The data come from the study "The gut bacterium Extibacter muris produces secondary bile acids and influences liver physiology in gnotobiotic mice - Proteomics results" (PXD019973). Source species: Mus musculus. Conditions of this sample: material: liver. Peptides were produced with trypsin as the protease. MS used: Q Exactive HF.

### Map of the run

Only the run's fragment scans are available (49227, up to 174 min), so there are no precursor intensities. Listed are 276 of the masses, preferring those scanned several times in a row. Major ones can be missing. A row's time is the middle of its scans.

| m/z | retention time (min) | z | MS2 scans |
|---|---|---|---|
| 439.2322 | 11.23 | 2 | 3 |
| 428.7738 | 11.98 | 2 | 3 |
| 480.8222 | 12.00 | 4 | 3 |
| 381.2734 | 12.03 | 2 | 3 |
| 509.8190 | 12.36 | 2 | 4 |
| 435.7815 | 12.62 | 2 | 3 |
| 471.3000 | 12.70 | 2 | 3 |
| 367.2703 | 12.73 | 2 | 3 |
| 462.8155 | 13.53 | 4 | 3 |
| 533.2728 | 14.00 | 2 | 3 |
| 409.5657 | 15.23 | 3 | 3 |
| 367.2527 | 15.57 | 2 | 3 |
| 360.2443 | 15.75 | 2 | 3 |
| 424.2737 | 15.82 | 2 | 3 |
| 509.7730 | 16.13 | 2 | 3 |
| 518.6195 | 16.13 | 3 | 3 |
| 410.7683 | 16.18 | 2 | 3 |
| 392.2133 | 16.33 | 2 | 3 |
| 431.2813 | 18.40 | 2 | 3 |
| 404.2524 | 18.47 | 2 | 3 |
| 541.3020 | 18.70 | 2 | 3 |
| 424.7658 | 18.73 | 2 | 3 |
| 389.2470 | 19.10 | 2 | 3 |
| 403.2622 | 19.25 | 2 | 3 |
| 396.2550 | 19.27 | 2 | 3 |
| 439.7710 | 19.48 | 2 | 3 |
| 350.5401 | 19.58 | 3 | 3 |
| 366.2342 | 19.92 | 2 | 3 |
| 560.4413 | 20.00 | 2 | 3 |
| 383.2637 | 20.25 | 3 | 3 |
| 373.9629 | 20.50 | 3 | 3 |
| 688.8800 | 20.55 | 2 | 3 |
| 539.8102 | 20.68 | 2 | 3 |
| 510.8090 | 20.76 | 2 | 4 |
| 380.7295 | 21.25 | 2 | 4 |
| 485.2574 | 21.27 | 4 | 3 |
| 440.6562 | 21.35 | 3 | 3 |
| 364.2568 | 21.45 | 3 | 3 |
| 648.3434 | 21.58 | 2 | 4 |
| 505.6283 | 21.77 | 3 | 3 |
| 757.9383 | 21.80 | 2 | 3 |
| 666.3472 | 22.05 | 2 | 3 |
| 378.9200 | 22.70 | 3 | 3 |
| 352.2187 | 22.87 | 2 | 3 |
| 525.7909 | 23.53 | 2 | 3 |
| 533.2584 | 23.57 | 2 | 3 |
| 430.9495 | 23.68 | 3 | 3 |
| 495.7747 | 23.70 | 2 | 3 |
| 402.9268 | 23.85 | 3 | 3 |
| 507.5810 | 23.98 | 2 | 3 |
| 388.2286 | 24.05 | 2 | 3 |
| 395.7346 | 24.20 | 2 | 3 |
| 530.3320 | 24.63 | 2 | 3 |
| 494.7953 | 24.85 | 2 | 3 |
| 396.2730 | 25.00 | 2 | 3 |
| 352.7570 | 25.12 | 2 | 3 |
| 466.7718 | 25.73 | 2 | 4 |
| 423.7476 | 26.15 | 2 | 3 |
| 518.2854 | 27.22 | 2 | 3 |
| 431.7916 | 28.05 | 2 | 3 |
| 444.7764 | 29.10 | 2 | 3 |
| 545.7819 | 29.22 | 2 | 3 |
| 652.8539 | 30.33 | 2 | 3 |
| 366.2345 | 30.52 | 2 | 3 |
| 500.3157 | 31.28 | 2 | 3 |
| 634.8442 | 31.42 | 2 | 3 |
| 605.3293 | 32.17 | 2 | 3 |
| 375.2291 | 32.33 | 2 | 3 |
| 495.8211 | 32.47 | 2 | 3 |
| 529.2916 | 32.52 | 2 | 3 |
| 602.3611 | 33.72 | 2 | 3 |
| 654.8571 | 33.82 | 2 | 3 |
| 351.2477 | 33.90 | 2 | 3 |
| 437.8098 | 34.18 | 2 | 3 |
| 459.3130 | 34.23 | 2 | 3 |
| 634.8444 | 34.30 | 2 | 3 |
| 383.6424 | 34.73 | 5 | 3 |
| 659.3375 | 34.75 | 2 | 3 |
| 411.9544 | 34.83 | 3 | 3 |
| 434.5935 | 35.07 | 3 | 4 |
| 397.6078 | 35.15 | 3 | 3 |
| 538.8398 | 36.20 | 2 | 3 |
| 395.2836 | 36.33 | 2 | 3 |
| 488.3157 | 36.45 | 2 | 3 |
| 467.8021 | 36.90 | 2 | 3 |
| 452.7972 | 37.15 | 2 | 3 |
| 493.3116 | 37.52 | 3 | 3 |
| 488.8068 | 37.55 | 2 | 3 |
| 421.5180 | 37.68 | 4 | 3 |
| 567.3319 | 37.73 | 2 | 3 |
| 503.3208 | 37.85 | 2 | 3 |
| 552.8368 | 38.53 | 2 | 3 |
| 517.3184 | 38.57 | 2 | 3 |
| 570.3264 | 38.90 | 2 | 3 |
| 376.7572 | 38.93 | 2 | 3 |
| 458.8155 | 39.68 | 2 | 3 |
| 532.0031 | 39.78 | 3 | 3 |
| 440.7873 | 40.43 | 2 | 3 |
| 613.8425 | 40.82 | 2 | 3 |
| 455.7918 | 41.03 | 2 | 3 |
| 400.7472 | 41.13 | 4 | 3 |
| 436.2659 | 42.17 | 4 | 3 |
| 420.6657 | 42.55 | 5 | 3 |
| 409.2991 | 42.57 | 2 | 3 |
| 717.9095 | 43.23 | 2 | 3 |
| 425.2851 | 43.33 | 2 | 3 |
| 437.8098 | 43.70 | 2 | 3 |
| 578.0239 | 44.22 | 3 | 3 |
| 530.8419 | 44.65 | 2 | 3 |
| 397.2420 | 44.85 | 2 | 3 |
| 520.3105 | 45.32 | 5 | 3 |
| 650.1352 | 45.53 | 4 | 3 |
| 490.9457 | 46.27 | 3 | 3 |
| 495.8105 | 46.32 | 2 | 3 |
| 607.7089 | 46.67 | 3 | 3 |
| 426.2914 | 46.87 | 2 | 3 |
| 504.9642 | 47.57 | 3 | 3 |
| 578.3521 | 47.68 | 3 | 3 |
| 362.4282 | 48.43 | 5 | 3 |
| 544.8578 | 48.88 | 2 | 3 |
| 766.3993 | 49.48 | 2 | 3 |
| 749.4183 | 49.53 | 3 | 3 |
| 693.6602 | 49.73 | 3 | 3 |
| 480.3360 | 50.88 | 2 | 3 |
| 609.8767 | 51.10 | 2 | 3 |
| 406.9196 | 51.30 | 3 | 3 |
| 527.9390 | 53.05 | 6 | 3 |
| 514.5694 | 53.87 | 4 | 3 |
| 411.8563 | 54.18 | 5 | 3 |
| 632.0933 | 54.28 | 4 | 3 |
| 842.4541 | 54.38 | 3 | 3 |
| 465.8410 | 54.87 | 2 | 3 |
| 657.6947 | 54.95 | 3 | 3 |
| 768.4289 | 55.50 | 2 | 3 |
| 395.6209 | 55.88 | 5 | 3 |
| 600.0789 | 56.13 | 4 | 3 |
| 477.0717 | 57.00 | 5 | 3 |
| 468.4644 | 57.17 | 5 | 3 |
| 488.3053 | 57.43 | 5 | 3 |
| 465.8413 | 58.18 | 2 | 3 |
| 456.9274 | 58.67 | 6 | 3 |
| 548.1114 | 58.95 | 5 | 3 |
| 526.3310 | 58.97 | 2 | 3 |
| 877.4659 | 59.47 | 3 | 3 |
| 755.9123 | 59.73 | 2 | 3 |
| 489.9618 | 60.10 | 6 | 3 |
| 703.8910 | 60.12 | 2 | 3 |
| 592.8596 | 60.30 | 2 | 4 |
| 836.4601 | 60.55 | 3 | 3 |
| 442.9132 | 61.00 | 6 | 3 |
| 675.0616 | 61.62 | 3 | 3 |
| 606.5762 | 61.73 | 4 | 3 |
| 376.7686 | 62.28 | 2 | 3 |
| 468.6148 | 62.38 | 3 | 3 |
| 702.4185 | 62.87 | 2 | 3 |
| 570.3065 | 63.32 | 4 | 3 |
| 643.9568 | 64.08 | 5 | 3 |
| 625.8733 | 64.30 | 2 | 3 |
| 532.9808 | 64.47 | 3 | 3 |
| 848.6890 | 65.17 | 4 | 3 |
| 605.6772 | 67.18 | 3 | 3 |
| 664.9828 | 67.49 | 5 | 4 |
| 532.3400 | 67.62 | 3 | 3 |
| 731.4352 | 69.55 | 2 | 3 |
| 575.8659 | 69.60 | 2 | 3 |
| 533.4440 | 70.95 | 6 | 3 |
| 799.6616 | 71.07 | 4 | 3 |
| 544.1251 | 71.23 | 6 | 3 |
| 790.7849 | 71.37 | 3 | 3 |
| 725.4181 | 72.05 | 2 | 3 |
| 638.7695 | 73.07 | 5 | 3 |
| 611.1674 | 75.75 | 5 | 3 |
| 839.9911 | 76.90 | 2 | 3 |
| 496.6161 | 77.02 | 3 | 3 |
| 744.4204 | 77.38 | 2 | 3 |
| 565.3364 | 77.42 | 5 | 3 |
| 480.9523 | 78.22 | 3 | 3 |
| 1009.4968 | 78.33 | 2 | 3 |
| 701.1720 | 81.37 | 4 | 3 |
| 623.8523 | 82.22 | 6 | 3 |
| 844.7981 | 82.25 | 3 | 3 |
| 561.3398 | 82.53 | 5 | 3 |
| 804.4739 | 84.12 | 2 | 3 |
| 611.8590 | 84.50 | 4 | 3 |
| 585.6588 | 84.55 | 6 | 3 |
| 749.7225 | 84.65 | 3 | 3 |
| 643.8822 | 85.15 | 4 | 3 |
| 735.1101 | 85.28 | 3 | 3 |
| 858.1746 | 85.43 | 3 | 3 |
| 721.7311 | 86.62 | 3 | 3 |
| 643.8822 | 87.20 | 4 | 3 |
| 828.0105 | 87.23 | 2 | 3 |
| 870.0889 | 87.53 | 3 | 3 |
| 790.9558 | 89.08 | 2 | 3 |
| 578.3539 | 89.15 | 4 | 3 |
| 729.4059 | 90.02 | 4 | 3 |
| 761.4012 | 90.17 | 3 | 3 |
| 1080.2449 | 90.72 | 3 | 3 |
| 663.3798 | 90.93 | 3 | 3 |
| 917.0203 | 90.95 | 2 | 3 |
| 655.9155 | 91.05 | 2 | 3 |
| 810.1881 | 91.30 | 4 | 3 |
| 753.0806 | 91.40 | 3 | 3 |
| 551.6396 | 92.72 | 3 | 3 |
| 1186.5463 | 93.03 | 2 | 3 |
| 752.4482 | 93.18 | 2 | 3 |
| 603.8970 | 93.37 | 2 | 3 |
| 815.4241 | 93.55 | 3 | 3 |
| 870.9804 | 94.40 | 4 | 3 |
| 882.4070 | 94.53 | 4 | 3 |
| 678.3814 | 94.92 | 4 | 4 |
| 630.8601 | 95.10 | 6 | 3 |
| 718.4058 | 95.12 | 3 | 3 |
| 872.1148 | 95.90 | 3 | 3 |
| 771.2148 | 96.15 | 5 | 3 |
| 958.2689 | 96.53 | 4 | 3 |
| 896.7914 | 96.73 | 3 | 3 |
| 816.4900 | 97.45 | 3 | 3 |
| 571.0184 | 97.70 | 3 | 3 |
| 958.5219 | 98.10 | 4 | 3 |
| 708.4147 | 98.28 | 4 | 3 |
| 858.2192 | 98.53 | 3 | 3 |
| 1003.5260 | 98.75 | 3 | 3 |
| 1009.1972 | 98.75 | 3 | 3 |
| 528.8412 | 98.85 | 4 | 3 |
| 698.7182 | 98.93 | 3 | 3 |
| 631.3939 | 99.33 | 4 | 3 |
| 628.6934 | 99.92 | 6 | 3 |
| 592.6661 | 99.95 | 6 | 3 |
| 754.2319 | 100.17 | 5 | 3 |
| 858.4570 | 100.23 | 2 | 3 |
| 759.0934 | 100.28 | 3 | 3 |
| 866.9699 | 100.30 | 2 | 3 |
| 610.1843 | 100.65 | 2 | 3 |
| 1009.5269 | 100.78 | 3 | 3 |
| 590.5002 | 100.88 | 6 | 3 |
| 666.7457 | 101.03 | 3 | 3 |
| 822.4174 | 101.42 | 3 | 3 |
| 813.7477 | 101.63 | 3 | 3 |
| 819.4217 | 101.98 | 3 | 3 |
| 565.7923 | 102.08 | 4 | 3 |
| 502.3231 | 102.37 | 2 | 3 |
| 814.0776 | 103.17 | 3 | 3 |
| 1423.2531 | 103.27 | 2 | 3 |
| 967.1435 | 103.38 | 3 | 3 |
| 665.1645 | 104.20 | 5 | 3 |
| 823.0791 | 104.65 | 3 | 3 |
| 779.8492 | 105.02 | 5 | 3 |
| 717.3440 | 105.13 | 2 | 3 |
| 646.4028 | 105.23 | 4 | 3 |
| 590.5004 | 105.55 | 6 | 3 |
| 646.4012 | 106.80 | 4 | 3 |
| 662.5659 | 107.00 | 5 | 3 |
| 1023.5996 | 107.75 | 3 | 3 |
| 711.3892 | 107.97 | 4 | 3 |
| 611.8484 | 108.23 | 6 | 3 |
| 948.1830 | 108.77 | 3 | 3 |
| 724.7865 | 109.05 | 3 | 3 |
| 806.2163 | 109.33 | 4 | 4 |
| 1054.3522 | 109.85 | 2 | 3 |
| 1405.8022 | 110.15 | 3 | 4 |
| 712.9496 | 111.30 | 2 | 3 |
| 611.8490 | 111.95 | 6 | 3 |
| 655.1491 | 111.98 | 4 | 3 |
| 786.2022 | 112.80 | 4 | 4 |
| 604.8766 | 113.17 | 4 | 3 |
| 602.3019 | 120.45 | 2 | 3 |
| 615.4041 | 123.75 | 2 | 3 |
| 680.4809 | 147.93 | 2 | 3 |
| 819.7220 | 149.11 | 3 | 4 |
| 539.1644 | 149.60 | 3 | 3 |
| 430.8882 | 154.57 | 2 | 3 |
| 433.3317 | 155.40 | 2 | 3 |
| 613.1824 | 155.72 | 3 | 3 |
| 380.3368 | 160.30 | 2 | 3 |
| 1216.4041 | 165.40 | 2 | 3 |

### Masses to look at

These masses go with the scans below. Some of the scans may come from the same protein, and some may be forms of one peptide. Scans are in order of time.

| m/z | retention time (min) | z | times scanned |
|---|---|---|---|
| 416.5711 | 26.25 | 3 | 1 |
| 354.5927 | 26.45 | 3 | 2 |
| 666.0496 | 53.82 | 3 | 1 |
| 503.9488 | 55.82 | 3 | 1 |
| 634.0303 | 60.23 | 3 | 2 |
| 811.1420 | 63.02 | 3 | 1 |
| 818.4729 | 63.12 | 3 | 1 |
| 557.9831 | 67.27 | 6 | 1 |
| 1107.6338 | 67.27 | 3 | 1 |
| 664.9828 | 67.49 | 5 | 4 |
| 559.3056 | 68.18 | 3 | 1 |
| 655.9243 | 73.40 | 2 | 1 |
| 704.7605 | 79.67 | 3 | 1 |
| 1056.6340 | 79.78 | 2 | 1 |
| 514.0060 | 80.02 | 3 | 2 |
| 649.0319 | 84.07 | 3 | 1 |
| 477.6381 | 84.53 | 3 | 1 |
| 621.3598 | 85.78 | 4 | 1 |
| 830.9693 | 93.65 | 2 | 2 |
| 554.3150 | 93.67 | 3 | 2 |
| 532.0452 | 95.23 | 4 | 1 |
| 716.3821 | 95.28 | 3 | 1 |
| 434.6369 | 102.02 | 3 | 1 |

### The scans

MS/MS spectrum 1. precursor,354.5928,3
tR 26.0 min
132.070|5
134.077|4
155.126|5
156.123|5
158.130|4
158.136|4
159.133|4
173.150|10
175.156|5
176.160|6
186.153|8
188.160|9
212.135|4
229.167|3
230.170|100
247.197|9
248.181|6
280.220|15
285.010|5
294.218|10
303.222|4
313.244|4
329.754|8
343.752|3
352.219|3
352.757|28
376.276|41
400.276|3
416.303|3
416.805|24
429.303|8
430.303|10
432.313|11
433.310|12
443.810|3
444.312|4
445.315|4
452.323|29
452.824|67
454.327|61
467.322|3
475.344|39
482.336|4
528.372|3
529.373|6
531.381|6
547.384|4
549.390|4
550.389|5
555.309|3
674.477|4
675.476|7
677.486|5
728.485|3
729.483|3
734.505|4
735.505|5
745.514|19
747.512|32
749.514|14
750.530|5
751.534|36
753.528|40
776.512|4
Possible peptides: unassigned

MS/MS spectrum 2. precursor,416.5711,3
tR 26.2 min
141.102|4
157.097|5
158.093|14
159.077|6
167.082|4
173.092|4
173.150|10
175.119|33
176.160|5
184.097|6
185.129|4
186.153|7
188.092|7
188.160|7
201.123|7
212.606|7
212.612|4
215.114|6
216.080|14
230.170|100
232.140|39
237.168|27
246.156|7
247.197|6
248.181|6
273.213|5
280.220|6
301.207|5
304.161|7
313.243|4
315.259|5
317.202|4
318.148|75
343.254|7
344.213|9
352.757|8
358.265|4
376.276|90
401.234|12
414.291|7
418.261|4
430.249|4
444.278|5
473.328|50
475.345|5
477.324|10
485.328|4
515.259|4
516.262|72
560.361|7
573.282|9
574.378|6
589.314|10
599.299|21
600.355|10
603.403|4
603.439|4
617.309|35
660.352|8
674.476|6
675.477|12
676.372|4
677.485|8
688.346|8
Possible peptides:
1) (tmt)-NGDTASPK(tmt)	0.99
Peak assignments: [(230.170, "cleaved tag"), (237.168, "y2²⁺"), (344.213, "b1"), (358.265, "y1-H2O"), (376.276, "y1"), (401.234, "b2"), (473.328, "y2"), (516.262, "b3"), (560.361, "y3"), (589.314, "a4"), (599.299, "b4-H2O"), (617.309, "b4"), (660.352, "a5"), (688.346, "b5")]

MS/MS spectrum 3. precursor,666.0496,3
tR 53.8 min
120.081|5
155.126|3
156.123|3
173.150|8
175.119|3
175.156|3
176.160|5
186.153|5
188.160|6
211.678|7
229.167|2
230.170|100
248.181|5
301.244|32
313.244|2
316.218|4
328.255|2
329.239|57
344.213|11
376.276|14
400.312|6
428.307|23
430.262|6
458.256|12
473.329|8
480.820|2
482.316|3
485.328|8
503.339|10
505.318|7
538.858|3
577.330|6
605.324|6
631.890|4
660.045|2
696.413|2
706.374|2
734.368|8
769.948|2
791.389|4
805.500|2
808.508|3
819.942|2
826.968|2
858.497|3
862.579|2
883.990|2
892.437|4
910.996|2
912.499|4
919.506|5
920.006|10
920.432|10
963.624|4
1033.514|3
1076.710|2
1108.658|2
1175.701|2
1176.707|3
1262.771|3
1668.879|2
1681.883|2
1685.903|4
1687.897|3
Possible peptides:
1) (tmt)-NNFEGEITK(tmt)EK(tmt)	0.99
Peak assignments: [(120.081, "imm F"), (230.170, "cleaved tag"), (316.218, "a1"), (344.213, "b1"), (376.276, "y1"), (430.262, "a2"), (458.256, "b2"), (482.316, "y4²⁺"), (505.318, "y2"), (538.858, "y5²⁺"), (577.330, "a3"), (605.324, "b3"), (631.890, "y7²⁺"), (660.045, "parent-H2O³⁺"), (696.413, "y8²⁺"), (706.374, "a4"), (734.368, "b4"), (769.948, "y9²⁺"), (791.389, "b5"), (826.968, "y10²⁺"), (862.579, "y3"), (892.437, "a6"), (920.432, "b6"), (963.624, "y4"), (1033.514, "b7"), (1076.710, "y5"), (1262.771, "y7")]

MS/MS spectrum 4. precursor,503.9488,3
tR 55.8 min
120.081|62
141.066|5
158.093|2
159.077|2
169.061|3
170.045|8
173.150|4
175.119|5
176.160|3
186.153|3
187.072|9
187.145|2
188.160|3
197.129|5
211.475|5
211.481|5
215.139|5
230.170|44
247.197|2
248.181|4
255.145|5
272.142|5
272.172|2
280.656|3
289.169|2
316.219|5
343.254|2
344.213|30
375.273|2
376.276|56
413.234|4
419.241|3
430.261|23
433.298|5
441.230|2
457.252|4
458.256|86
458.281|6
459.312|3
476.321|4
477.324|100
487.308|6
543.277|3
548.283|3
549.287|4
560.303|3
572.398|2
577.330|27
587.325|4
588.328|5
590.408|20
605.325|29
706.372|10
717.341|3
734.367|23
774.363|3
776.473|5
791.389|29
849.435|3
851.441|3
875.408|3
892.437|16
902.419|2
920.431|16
Against scan 3, this peptide measures about 486.30 Da lighter. Shared peaks include scan 3's b1, b2, b3, b4, b5, b6 and y1. Moved by the same mass: scan 3's y4 to 477.324 (y2 here), y5 to 590.408 (y3 here), y7 to 776.473 (y5 here).
Possible peptides:
1) (tmt)-NNFEGEITK(tmt)	0.99
Peak assignments: [(120.081, "imm F"), (159.077, "EG-CO internal"), (169.061, "EG-H2O internal"), (187.072, "EG internal"), (187.145, "IT-CO internal"), (197.129, "IT-H2O internal"), (215.139, "IT internal"), (230.170, "cleaved tag"), (316.219, "a1"), (344.213, "b1"), (376.276, "y1"), (430.261, "a2"), (441.230, "b2-NH3"), (458.256, "b2"), (459.312, "y2-H2O"), (477.324, "y2"), (572.398, "y3-H2O"), (577.330, "a3"), (590.408, "y3"), (605.325, "b3"), (706.372, "a4"), (717.341, "b4-NH3"), (734.367, "b4"), (774.363, "b5-NH3"), (776.473, "y5"), (791.389, "b5"), (892.437, "a6"), (902.419, "b6-H2O"), (920.431, "b6")]

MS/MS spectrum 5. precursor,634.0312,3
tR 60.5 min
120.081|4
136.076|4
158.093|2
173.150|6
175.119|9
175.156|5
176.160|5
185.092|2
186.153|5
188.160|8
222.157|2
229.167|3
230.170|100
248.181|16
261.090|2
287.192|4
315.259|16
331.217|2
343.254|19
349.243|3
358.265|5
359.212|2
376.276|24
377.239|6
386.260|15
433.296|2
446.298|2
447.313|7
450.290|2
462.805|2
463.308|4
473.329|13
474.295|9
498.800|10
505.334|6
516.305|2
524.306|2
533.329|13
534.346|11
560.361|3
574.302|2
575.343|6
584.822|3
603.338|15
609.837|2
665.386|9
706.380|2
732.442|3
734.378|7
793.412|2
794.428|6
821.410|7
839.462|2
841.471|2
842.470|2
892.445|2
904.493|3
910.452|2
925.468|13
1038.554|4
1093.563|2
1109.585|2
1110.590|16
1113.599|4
Against scan 2, this peptide measures about 652.38 Da heavier. Recurring here: that scan's y1, y2 and y3.
Possible peptides:
1) (tmt)-FFK(tmt)N(deam)GDTASPK(tmt)	0.99
Peak assignments: [(120.081, "imm F"), (230.170, "cleaved tag"), (349.243, "a1"), (358.265, "y1-H2O"), (376.276, "y1"), (377.239, "b1"), (473.329, "y2"), (498.800, "b4²⁺"), (524.306, "b2"), (560.361, "y3"), (584.822, "b6²⁺"), (732.442, "y5"), (904.493, "y7")]

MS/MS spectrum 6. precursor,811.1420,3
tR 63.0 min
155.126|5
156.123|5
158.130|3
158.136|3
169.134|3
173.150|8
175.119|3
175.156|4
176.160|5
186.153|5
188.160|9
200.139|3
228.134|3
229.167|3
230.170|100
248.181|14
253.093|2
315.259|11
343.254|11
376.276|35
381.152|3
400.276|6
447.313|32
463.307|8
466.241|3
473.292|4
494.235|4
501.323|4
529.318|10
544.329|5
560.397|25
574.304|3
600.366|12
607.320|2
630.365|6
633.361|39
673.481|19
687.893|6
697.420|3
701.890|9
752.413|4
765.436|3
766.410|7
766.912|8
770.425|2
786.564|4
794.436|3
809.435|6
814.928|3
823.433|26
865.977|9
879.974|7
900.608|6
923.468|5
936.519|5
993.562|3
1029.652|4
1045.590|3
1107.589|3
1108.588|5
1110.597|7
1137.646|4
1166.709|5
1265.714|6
Possible peptides:
1) (tmt)-LGETYK(tmt)DHENIIIAK(tmt)	0.99
Peak assignments: [(200.139, "NI-CO internal"), (228.134, "NI internal"), (230.170, "cleaved tag"), (253.093, "DH internal"), (315.259, "a1"), (343.254, "b1"), (376.276, "y1"), (381.152, "HEN internal"), (400.276, "b2"), (447.313, "y2"), (473.292, "K(tmt)D internal"), (494.235, "HENI internal"), (501.323, "a3"), (529.318, "b3"), (560.397, "y3"), (630.365, "b4"), (633.361, "b7²⁺"), (673.481, "y4"), (701.890, "b8²⁺"), (766.410, "b9²⁺"), (766.912, "b9²⁺+i"), (786.564, "y5"), (823.433, "b10²⁺"), (879.974, "b11²⁺"), (900.608, "y6"), (936.519, "b12²⁺"), (1029.652, "y7"), (1166.709, "y8"), (1265.714, "b7")]

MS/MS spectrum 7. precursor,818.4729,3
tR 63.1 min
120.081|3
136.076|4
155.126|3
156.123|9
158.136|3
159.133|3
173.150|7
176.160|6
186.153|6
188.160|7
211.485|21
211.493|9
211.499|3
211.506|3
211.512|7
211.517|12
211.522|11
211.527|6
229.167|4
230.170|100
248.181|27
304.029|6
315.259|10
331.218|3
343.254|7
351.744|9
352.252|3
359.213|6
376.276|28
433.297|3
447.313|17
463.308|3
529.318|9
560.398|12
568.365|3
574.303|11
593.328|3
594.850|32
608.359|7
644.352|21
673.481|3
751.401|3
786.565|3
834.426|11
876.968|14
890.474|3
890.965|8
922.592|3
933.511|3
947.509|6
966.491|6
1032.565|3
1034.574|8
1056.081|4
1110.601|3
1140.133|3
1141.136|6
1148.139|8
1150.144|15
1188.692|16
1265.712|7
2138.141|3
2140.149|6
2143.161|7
Against scan 6, this peptide measures about 21.99 Da heavier. Recurring here: that scan's b1, b3, b7, y1, y2, y3, y4 and y5. Shifted by that mass, divided by the ion's charge: scan 6's b10²⁺ to 834.426, b11²⁺ to 890.965, b12²⁺ to 947.509, y8 to 1188.692.
Possible peptides:
1) (tmt)-LGETYK(tmt)DHENIIIAK(tmt) with a sodium ion in place of a proton (+21.982 Da); the site is not settled	0.90
Peak assignments: [(136.076, "imm Y"), (230.170, "cleaved tag"), (315.259, "a1"), (343.254, "b1"), (376.276, "y1"), (447.313, "y2"), (529.318, "b3"), (560.398, "y3"), (594.850, "y8²⁺"), (673.481, "y4"), (786.565, "y5"), (834.426, "b10²⁺"), (890.965, "b11²⁺"), (947.509, "b12²⁺"), (1056.081, "y14²⁺"), (1188.692, "y8"), (1265.712, "b7")]

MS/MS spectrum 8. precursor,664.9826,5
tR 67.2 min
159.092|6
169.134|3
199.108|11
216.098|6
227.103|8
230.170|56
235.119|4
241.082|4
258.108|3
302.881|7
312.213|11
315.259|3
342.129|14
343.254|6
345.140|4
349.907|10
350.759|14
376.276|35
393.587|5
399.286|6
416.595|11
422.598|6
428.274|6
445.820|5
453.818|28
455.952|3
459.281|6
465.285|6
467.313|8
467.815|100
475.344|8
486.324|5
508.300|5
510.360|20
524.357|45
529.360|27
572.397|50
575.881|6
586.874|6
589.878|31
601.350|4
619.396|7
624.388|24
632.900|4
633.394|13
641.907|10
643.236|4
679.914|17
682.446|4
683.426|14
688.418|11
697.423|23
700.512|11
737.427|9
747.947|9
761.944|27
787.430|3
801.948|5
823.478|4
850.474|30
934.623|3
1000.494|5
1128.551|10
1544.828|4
Possible peptides:
1) (tmt)-IK(tmt)PHLMSQEVPEDWDK(tmt)QPVK(tmt)	0.99
Peak assignments: [(159.092, "imm W"), (199.108, "PE-CO internal"), (216.098, "SQ internal"), (227.103, "PE internal"), (230.170, "cleaved tag"), (235.119, "PH internal"), (258.108, "QE internal"), (312.213, "b4³⁺"), (315.259, "a1"), (342.129, "PED internal"), (343.254, "b1"), (345.140, "SQE internal"), (349.907, "b5³⁺"), (350.759, "b2²⁺"), (376.276, "y1"), (393.587, "b6³⁺"), (399.286, "b3²⁺"), (422.598, "b7³⁺"), (465.285, "b8³⁺"), (467.815, "b4²⁺"), (475.344, "y2"), (486.324, "K(tmt)Q internal"), (508.300, "b9³⁺"), (524.357, "b5²⁺"), (529.360, "y5²⁺"), (572.397, "y3"), (586.874, "y6²⁺"), (589.878, "b6²⁺"), (601.350, "DK(tmt)Q internal"), (624.388, "b7-H2O²⁺"), (633.394, "b7²⁺"), (643.236, "PEDWD internal"), (679.914, "y7²⁺"), (682.446, "y4-H2O"), (683.426, "y4-NH3"), (688.418, "b8-H2O²⁺"), (697.423, "b8²⁺"), (700.512, "b2"), (737.427, "y8²⁺"), (761.944, "b9²⁺"), (787.430, "WDK(tmt)Q internal"), (801.948, "y9²⁺"), (850.474, "y10²⁺"), (934.623, "b4"), (1000.494, "PEDWDK(tmt) internal")]

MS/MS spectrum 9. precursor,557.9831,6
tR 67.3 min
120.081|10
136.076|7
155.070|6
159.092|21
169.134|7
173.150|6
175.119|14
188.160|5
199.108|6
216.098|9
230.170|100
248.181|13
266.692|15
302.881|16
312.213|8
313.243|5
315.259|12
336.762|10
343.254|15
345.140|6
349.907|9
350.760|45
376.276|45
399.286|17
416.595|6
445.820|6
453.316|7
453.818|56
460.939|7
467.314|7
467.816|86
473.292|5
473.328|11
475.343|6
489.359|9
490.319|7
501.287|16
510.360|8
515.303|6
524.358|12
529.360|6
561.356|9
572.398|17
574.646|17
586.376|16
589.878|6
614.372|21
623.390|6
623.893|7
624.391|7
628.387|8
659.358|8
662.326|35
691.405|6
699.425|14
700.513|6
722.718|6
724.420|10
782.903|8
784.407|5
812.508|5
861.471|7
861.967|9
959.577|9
Against scan 8, the neutral mass is about 21.98 Da heavier. Shared peaks include scan 8's b4³⁺, b5²⁺, b5³⁺, b6²⁺, y1, y2, y3 and y5²⁺. Moved by the same mass, divided by the ion's charge: scan 8's y10²⁺ to 861.471.
Possible peptides:
1) (tmt)-IK(tmt)PHLMSQEVPEDWDK(tmt)QPVK(tmt) and a sodium ion in place of a proton (+21.982 Da), position not fixed by the fragments	0.90
Peak assignments: [(159.092, "imm W"), (230.170, "cleaved tag"), (312.213, "b4³⁺"), (315.259, "a1"), (343.254, "b1"), (345.140, "SQE internal"), (349.907, "b5³⁺"), (350.760, "b2²⁺"), (376.276, "y1"), (399.286, "b3²⁺"), (460.939, "y7³⁺"), (467.816, "b4²⁺"), (475.343, "y2"), (524.358, "b5²⁺"), (529.360, "y5²⁺"), (572.398, "y3"), (574.646, "y10³⁺"), (589.878, "b6²⁺"), (624.391, "b7-H2O²⁺"), (700.513, "b2"), (861.471, "y10²⁺"), (861.967, "y10²⁺+i")]

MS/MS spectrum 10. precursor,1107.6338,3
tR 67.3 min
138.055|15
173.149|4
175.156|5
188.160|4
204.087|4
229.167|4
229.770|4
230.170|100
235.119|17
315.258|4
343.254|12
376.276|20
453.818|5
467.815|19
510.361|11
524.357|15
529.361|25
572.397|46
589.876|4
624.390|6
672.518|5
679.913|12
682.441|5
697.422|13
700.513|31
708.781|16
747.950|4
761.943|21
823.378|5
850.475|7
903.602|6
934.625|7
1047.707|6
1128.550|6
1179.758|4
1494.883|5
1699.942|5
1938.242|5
The same neutral mass as scan 8, in a different charge state and at about the same time. Shared peaks include scan 8's b6²⁺, b8²⁺, b9²⁺, y1, y3, y5²⁺, y7²⁺ and y10²⁺.
Possible peptides:
1) (tmt)-IK(tmt)PHLMSQEVPEDWDK(tmt)QPVK(tmt)	0.99
Peak assignments: [(230.170, "cleaved tag"), (235.119, "PH internal"), (315.258, "a1"), (343.254, "b1"), (376.276, "y1"), (467.815, "b4²⁺"), (524.357, "b5²⁺"), (529.361, "y5²⁺"), (572.397, "y3"), (589.876, "b6²⁺"), (624.390, "b7-H2O²⁺"), (672.518, "a2"), (679.913, "y7²⁺"), (682.441, "y4-H2O"), (697.422, "b8²⁺"), (700.513, "b2"), (761.943, "b9²⁺"), (850.475, "y10²⁺"), (934.625, "b4"), (1047.707, "b5"), (1699.942, "y10")]

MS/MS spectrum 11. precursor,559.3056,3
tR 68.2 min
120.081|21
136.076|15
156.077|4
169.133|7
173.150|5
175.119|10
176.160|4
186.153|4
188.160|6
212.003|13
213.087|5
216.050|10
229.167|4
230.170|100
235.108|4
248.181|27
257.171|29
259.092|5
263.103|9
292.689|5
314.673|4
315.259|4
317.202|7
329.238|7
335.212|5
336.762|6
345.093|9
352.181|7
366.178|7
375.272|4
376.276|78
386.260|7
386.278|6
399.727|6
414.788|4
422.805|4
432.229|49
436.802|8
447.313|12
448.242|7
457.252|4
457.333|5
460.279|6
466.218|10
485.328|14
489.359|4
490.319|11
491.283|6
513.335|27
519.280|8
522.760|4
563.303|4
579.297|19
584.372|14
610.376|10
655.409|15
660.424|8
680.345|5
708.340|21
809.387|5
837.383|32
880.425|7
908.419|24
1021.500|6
Possible peptides:
1) (tmt)-SN(deam)FEEALAAHK(tmt)	0.99
Peak assignments: [(120.081, "imm F"), (230.170, "cleaved tag"), (235.108, "N(deam)F-CO internal"), (257.171, "y2²⁺"), (259.092, "EE internal"), (263.103, "N(deam)F internal"), (292.689, "y3²⁺"), (317.202, "b1"), (376.276, "y1"), (432.229, "b2"), (513.335, "y2"), (579.297, "b3"), (584.372, "y3"), (655.409, "y4"), (680.345, "a4"), (708.340, "b4"), (809.387, "a5"), (837.383, "b5"), (880.425, "a6"), (908.419, "b6"), (1021.500, "b7")]

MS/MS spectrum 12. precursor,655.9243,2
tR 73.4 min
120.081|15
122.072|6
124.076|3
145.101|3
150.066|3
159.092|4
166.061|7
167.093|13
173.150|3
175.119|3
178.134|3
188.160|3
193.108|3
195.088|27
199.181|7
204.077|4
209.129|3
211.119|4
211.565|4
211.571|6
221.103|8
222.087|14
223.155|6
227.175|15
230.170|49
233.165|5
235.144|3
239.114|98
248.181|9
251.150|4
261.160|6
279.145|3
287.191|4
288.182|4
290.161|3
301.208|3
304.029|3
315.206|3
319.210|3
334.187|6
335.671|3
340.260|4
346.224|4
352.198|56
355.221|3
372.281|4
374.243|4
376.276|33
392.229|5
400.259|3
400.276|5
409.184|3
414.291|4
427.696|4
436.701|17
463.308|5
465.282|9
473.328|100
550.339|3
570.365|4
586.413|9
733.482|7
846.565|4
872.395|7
Possible peptides:
1) THILLFLPK(tmt)	0.99
Peak assignments: [(120.081, "imm F"), (199.181, "IL-CO internal"), (211.119, "a2"), (221.103, "b2-H2O"), (223.155, "HI-CO internal"), (227.175, "IL internal"), (230.170, "cleaved tag"), (233.165, "LF-CO internal"), (239.114, "b2"), (251.150, "HI internal"), (261.160, "LF internal"), (334.187, "b3-H2O"), (340.260, "ILL internal"), (352.198, "b3"), (374.243, "LLF internal"), (376.276, "y1"), (465.282, "b4"), (473.328, "y2"), (586.413, "y3"), (733.482, "y4"), (846.565, "y5")]

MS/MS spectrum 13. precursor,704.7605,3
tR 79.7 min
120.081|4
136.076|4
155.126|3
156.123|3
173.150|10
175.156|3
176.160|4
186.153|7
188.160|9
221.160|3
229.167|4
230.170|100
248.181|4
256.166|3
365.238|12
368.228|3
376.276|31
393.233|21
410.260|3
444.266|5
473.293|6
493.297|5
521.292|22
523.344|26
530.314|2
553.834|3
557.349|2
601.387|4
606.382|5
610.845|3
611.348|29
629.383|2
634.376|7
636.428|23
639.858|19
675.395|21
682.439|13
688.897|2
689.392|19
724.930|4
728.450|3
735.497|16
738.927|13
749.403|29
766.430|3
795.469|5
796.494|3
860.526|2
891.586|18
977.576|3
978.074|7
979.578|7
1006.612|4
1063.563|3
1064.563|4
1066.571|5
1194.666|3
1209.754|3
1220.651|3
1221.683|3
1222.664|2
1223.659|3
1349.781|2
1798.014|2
Possible peptides:
1) (tmt)-YQLDK(tmt)DGVVLFK(tmt)	0.99
Peak assignments: [(120.081, "imm F"), (136.076, "imm Y"), (230.170, "cleaved tag"), (256.166, "GVV internal"), (365.238, "a1"), (376.276, "y1"), (393.233, "b1"), (473.293, "DK(tmt) internal"), (493.297, "a2"), (521.292, "b2"), (523.344, "y2"), (530.314, "K(tmt)DG internal"), (553.834, "b5²⁺"), (606.382, "a3"), (611.348, "b6²⁺"), (629.383, "K(tmt)DGV internal"), (634.376, "b3"), (636.428, "y3"), (639.858, "b7²⁺"), (682.439, "y8²⁺"), (689.392, "b8²⁺"), (735.497, "y4"), (738.927, "b9²⁺"), (749.403, "b4"), (795.469, "b10²⁺"), (796.494, "y10²⁺"), (860.526, "y11²⁺"), (891.586, "y6"), (1006.612, "y7"), (1221.683, "b6")]

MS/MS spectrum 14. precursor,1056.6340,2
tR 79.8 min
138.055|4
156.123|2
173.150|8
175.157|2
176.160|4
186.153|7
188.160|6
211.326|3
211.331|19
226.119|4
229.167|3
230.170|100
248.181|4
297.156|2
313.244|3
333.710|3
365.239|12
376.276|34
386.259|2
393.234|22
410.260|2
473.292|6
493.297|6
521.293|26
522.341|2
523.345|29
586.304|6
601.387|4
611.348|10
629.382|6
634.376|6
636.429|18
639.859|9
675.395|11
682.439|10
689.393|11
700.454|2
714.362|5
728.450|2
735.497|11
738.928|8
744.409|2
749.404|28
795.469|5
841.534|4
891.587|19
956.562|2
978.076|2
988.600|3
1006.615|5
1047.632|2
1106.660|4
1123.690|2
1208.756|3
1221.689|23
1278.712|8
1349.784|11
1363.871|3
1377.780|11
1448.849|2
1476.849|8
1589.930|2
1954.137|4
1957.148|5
The same neutral mass as scan 13, in a different charge state and at about the same time. The peaks in common include that scan's b10²⁺, y1, y2, y3, y4, y6, y7 and y8²⁺.
Possible peptides:
1) (tmt)-YQLDK(tmt)DGVVLFK(tmt)	0.99
Peak assignments: [(230.170, "cleaved tag"), (365.239, "a1"), (376.276, "y1"), (393.234, "b1"), (473.292, "DK(tmt) internal"), (493.297, "a2"), (521.293, "b2"), (523.345, "y2"), (611.348, "b6²⁺"), (629.382, "K(tmt)DGV internal"), (634.376, "b3"), (636.429, "y3"), (639.859, "b7²⁺"), (682.439, "y8²⁺"), (689.393, "b8²⁺"), (735.497, "y4"), (738.928, "b9²⁺"), (749.404, "b4"), (795.469, "b10²⁺"), (891.587, "y6"), (988.600, "y7-H2O"), (1006.615, "y7"), (1047.632, "parent-H2O²⁺"), (1106.660, "b5"), (1221.689, "b6"), (1278.712, "b7"), (1349.784, "a8"), (1363.871, "y8"), (1377.780, "b8"), (1448.849, "a9"), (1476.849, "b9"), (1589.930, "b10")]

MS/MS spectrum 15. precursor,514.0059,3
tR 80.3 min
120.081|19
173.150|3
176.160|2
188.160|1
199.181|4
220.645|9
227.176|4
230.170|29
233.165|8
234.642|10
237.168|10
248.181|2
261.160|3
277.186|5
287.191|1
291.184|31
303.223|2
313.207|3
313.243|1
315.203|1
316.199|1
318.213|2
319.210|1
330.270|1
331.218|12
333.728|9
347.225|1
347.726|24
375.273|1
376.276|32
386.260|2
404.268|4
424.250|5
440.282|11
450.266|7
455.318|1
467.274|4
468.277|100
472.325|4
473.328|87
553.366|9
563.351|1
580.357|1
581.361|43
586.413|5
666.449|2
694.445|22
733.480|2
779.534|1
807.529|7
Against scan 12, the neutral mass is about 229.16 Da heavier. Shared peaks include scan 12's y1, y2, y3 and y4. Shifted by that mass: that scan's b2 to 468.277, b3 to 581.361, b4 to 694.445.
Possible peptides:
1) (tmt)-THILLFLPK(tmt)	0.99
Peak assignments: [(120.081, "imm F"), (199.181, "IL-CO internal"), (227.176, "IL internal"), (230.170, "cleaved tag"), (233.165, "LF-CO internal"), (234.642, "b2²⁺"), (237.168, "y2²⁺"), (261.160, "LF internal"), (291.184, "b3²⁺"), (303.223, "a1"), (331.218, "b1"), (347.726, "b4²⁺"), (376.276, "y1"), (404.268, "b5²⁺"), (440.282, "a2"), (450.266, "b2-H2O"), (455.318, "y2-H2O"), (468.277, "b2"), (473.328, "y2"), (553.366, "a3"), (563.351, "b3-H2O"), (581.361, "b3"), (586.413, "y3"), (666.449, "a4"), (694.445, "b4"), (733.480, "y4"), (779.534, "a5"), (807.529, "b5")]

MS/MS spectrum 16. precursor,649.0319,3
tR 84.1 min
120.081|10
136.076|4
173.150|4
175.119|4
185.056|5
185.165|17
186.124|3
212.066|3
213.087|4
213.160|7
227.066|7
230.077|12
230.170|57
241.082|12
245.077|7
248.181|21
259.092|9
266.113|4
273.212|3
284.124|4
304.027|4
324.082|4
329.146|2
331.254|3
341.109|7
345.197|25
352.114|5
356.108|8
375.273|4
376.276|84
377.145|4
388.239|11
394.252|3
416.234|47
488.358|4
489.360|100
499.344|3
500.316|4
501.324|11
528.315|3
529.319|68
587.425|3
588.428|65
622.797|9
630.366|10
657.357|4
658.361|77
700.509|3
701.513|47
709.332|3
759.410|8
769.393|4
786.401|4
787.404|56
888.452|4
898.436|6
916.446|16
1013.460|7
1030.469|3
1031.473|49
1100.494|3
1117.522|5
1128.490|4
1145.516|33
Possible peptides:
1) (tmt)-DALEEEDNVLVLK(tmt)	0.99
Peak assignments: [(185.165, "VL-CO internal"), (213.160, "VL internal"), (227.066, "ED-H2O internal"), (230.077, "DN internal"), (230.170, "cleaved tag"), (241.082, "EE-H2O internal"), (245.077, "ED internal"), (259.092, "EE internal"), (329.146, "DNV internal"), (345.197, "b1"), (376.276, "y1"), (388.239, "a2"), (416.234, "b2"), (489.360, "y2"), (501.324, "a3"), (529.319, "b3"), (588.428, "y3"), (630.366, "a4"), (658.361, "b4"), (701.513, "y4"), (759.410, "a5"), (769.393, "b5-H2O"), (787.404, "b5"), (888.452, "a6"), (898.436, "b6-H2O"), (916.446, "b6"), (1013.460, "b7-H2O"), (1031.473, "b7"), (1117.522, "a8"), (1128.490, "b8-NH3"), (1145.516, "b8")]

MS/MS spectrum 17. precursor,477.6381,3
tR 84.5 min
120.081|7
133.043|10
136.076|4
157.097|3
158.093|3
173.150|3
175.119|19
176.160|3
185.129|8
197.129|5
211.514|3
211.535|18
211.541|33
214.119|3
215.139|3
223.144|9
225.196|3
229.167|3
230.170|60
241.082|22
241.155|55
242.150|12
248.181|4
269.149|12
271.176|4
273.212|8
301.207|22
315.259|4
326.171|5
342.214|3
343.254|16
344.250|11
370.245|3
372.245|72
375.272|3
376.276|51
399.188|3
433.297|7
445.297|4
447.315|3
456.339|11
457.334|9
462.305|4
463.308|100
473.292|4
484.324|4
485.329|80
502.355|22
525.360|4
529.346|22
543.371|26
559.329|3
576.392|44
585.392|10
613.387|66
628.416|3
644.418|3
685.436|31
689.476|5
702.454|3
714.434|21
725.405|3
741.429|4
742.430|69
Possible peptides:
1) (tmt)-AALQELLSK(tmt)	0.99
Peak assignments: [(185.129, "AL internal"), (230.170, "cleaved tag"), (242.150, "LQ internal"), (273.212, "a1"), (301.207, "b1"), (344.250, "a2"), (372.245, "b2"), (376.276, "y1"), (445.297, "y2-H2O"), (457.334, "a3"), (463.308, "y2"), (485.329, "b3"), (576.392, "y3"), (585.392, "a4"), (613.387, "b4"), (689.476, "y4"), (714.434, "a5"), (725.405, "b5-NH3"), (742.430, "b5")]

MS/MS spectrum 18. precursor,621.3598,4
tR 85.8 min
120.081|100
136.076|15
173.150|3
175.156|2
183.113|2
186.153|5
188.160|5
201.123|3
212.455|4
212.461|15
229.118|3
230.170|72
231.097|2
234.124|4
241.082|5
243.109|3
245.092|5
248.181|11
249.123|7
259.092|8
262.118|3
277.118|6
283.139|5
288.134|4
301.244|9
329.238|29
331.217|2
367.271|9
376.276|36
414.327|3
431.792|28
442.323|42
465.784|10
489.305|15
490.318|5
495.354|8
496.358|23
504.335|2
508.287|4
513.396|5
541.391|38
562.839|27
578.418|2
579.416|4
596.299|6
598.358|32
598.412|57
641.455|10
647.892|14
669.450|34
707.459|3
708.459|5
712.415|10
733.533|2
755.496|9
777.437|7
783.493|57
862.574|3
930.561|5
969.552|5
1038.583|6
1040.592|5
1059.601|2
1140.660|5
Possible peptides:
1) (tmt)-VLVGANFEEVAFDEK(tmt)K(tmt)	0.99
Peak assignments: [(120.081, "imm F"), (201.123, "EV-CO internal"), (229.118, "EV internal"), (230.170, "cleaved tag"), (231.097, "EE-CO internal"), (234.124, "NF-CO internal"), (241.082, "EE-H2O internal"), (243.109, "GAN internal"), (249.123, "FE-CO internal"), (259.092, "EE internal"), (262.118, "NF internal"), (277.118, "FE internal"), (301.244, "a1"), (329.238, "b1"), (367.271, "y2²⁺"), (376.276, "y1"), (414.327, "a2"), (431.792, "y3²⁺"), (442.323, "b2"), (489.305, "y4²⁺"), (513.396, "a3"), (541.391, "b3"), (562.839, "y5²⁺"), (598.358, "y6²⁺"), (598.412, "b4"), (641.455, "a5"), (647.892, "y7²⁺"), (669.450, "b5"), (712.415, "y8²⁺"), (733.533, "y2"), (755.496, "a6"), (783.493, "b6"), (862.574, "y3"), (930.561, "b7"), (1059.601, "b8")]

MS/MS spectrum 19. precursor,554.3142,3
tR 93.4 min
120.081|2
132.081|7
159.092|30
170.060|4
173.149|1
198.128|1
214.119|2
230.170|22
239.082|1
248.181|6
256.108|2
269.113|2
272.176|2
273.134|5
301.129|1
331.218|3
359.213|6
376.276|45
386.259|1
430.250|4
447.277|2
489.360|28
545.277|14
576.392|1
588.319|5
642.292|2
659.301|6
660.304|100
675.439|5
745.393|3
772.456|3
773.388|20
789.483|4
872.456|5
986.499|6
Possible peptides:
1) (tmt)-EADDIVNWLK(tmt)	0.99
Peak assignments: [(159.092, "imm W"), (214.119, "VN internal"), (230.170, "cleaved tag"), (273.134, "NW-CO internal"), (301.129, "NW internal"), (331.218, "a1"), (359.213, "b1"), (376.276, "y1"), (430.250, "b2"), (489.360, "y2"), (545.277, "b3"), (642.292, "b4-H2O"), (660.304, "b4"), (675.439, "y3"), (745.393, "a5"), (772.456, "y4-NH3"), (773.388, "b5"), (789.483, "y4"), (872.456, "b6"), (986.499, "b7")]

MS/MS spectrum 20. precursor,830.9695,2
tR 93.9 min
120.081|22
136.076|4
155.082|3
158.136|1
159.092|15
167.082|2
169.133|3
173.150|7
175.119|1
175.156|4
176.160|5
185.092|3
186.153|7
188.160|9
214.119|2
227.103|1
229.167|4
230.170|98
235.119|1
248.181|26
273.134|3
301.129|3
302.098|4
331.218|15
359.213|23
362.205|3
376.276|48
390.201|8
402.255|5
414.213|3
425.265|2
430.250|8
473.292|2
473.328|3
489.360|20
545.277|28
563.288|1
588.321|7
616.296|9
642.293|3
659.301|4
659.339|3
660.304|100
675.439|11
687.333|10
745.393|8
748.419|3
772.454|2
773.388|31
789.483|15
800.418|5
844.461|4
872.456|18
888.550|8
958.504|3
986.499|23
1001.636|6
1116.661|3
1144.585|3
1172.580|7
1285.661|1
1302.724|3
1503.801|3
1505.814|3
The same neutral mass as scan 19, at another charge. Shared peaks include that scan's b4, b5, b6, b7, y1, y2, y3 and y4.
Possible peptides:
1) (tmt)-EADDIVNWLK(tmt)	0.99
Peak assignments: [(159.092, "imm W"), (214.119, "VN internal"), (230.170, "cleaved tag"), (273.134, "NW-CO internal"), (301.129, "NW internal"), (302.098, "ADD internal"), (331.218, "a1"), (359.213, "b1"), (376.276, "y1"), (402.255, "a2"), (414.213, "NWL internal"), (430.250, "b2"), (489.360, "y2"), (545.277, "b3"), (642.293, "b4-H2O"), (660.304, "b4"), (675.439, "y3"), (745.393, "a5"), (772.454, "y4-NH3"), (773.388, "b5"), (789.483, "y4"), (844.461, "a6"), (872.456, "b6"), (888.550, "y5"), (958.504, "a7"), (986.499, "b7"), (1001.636, "y6"), (1116.661, "y7"), (1144.585, "a8"), (1172.580, "b8"), (1285.661, "b9"), (1302.724, "y9")]

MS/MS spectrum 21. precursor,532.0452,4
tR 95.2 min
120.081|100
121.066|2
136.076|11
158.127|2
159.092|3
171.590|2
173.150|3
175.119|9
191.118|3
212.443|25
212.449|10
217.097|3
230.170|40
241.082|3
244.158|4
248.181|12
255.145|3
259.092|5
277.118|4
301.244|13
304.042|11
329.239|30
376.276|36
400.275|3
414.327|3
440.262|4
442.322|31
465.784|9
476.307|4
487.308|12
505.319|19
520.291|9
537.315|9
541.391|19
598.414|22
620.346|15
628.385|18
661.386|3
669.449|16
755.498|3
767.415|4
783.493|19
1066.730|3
Compared with scan 18, this peptide measures about 357.26 Da lighter. Recurring here: scan 18's b1, b2, b3, b4, b5, b6 and y1. Shifted by that mass: scan 18's y3 to 505.319 (y2 here).
Possible peptides:
1) (tmt)-VLVGANFEEVAFDEK(tmt)	0.99
Peak assignments: [(120.081, "imm F"), (230.170, "cleaved tag"), (241.082, "EE-H2O internal"), (244.158, "y2-H2O²⁺"), (259.092, "EE internal"), (277.118, "FE internal"), (301.244, "a1"), (329.239, "b1"), (376.276, "y1"), (414.327, "a2"), (442.322, "b2"), (487.308, "y2-H2O"), (505.319, "y2"), (541.391, "b3"), (598.414, "b4"), (620.346, "y3"), (669.449, "b5"), (755.498, "a6"), (767.415, "y4"), (783.493, "b6")]

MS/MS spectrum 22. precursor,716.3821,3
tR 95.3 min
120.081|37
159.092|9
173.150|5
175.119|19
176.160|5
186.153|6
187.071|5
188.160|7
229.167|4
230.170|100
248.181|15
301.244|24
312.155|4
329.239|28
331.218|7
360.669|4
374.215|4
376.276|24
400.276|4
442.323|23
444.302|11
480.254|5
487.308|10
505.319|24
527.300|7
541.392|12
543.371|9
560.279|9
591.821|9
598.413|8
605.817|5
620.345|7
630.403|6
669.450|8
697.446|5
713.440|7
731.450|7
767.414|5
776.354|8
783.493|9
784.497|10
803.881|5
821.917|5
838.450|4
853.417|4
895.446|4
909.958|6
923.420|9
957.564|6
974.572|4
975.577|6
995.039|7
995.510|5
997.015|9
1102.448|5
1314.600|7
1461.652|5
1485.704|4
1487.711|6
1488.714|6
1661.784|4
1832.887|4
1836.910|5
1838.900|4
Compared with scan 21, this peptide measures about 21.97 Da heavier. Shared peaks include that scan's b3, b4, b5, b6, y1, y2, y3 and y4.
Possible peptides:
1) (tmt)-VLVGANFEEVAFDEK(tmt) with a sodium ion in place of a proton (+21.982 Da) (unlocalised)	0.90
Peak assignments: [(120.081, "imm F"), (230.170, "cleaved tag"), (301.244, "a1"), (329.239, "b1"), (376.276, "y1"), (442.323, "b2"), (487.308, "y2-H2O"), (505.319, "y2"), (541.392, "b3"), (598.413, "b4"), (620.345, "y3"), (669.450, "b5"), (767.414, "y4"), (783.493, "b6"), (803.881, "y12²⁺"), (838.450, "y5"), (853.417, "y13²⁺"), (909.958, "y14²⁺")]

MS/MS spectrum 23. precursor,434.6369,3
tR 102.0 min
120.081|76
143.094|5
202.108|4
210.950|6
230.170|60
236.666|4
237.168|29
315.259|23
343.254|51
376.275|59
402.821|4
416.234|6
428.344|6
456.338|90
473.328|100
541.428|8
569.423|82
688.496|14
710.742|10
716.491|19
Relative to scan 12, the neutral mass is about 8.95 Da lighter. Recurring here: that scan's y1 and y2. Shifted by that mass: scan 12's b3 to 343.254 (b1 here), b4 to 456.338 (b2 here).
Possible peptides:
1) (tmt)-ILLFLPK(tmt)	0.99
Peak assignments: [(120.081, "imm F"), (230.170, "cleaved tag"), (237.168, "y2²⁺"), (315.259, "a1"), (343.254, "b1"), (376.275, "y1"), (428.344, "a2"), (456.338, "b2"), (473.328, "y2"), (541.428, "a3"), (569.423, "b3"), (688.496, "a4"), (716.491, "b4")]

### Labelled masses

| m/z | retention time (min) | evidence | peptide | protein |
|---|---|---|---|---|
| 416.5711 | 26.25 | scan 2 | (tmt)-NGDTASPK(tmt) | P4hb |
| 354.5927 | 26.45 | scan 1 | not assigned | - |
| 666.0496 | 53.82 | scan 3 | (tmt)-NNFEGEITK(tmt)EK(tmt) | P4hb |
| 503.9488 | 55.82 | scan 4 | (tmt)-NNFEGEITK(tmt) | P4hb |
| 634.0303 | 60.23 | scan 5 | (tmt)-FFK(tmt)N(deam)GDTASPK(tmt) | P4hb |
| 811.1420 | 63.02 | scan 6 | (tmt)-LGETYK(tmt)DHENIIIAK(tmt) | P4hb |
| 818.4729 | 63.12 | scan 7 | (tmt)-LGETYK(tmt)DHENIIIAK(tmt) with a sodium ion in place of a proton (+21.982 Da) (unlocalised) | P4hb |
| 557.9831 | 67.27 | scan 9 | (tmt)-IK(tmt)PHLMSQEVPEDWDK(tmt)QPVK(tmt) and a sodium ion in place of a proton (+21.982 Da), position not fixed by the fragments | P4hb |
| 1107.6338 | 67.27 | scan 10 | (tmt)-IK(tmt)PHLMSQEVPEDWDK(tmt)QPVK(tmt) | P4hb |
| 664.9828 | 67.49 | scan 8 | (tmt)-IK(tmt)PHLMSQEVPEDWDK(tmt)QPVK(tmt) | P4hb |
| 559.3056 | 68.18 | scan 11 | (tmt)-SN(deam)FEEALAAHK(tmt) | P4hb |
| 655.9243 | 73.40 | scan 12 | THILLFLPK(tmt) | P4hb |
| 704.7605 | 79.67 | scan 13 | (tmt)-YQLDK(tmt)DGVVLFK(tmt) | P4hb |
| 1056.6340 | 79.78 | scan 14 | (tmt)-YQLDK(tmt)DGVVLFK(tmt) | P4hb |
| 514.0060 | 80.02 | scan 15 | (tmt)-THILLFLPK(tmt) | P4hb |
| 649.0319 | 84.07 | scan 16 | (tmt)-DALEEEDNVLVLK(tmt) | P4hb |
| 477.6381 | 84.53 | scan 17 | (tmt)-AALQELLSK(tmt) | Rps25 |
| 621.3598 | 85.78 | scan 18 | (tmt)-VLVGANFEEVAFDEK(tmt)K(tmt) | P4hb |
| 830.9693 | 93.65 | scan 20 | (tmt)-EADDIVNWLK(tmt) | P4hb |
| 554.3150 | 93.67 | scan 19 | (tmt)-EADDIVNWLK(tmt) | P4hb |
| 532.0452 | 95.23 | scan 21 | (tmt)-VLVGANFEEVAFDEK(tmt) | P4hb |
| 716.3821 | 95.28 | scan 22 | (tmt)-VLVGANFEEVAFDEK(tmt) and a sodium ion in place of a proton (+21.982 Da), position not fixed by the fragments | P4hb |
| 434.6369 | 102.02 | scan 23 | (tmt)-ILLFLPK(tmt) | P4hb |

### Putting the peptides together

- Scans 2, 3, 4, 5, 6, 7, 8, 9, 10, 11, 12, 13, 14, 15, 16, 18, 19, 20, 21, 22 and 23: 14 peptides of Protein disulfide-isomerase (P4hb, P09103). These scans cover residues 20-32, 34-44, 106-116, 123-132, 198-209, 216-226, 257-265, 353-388 and 412-426 of its 509 residues.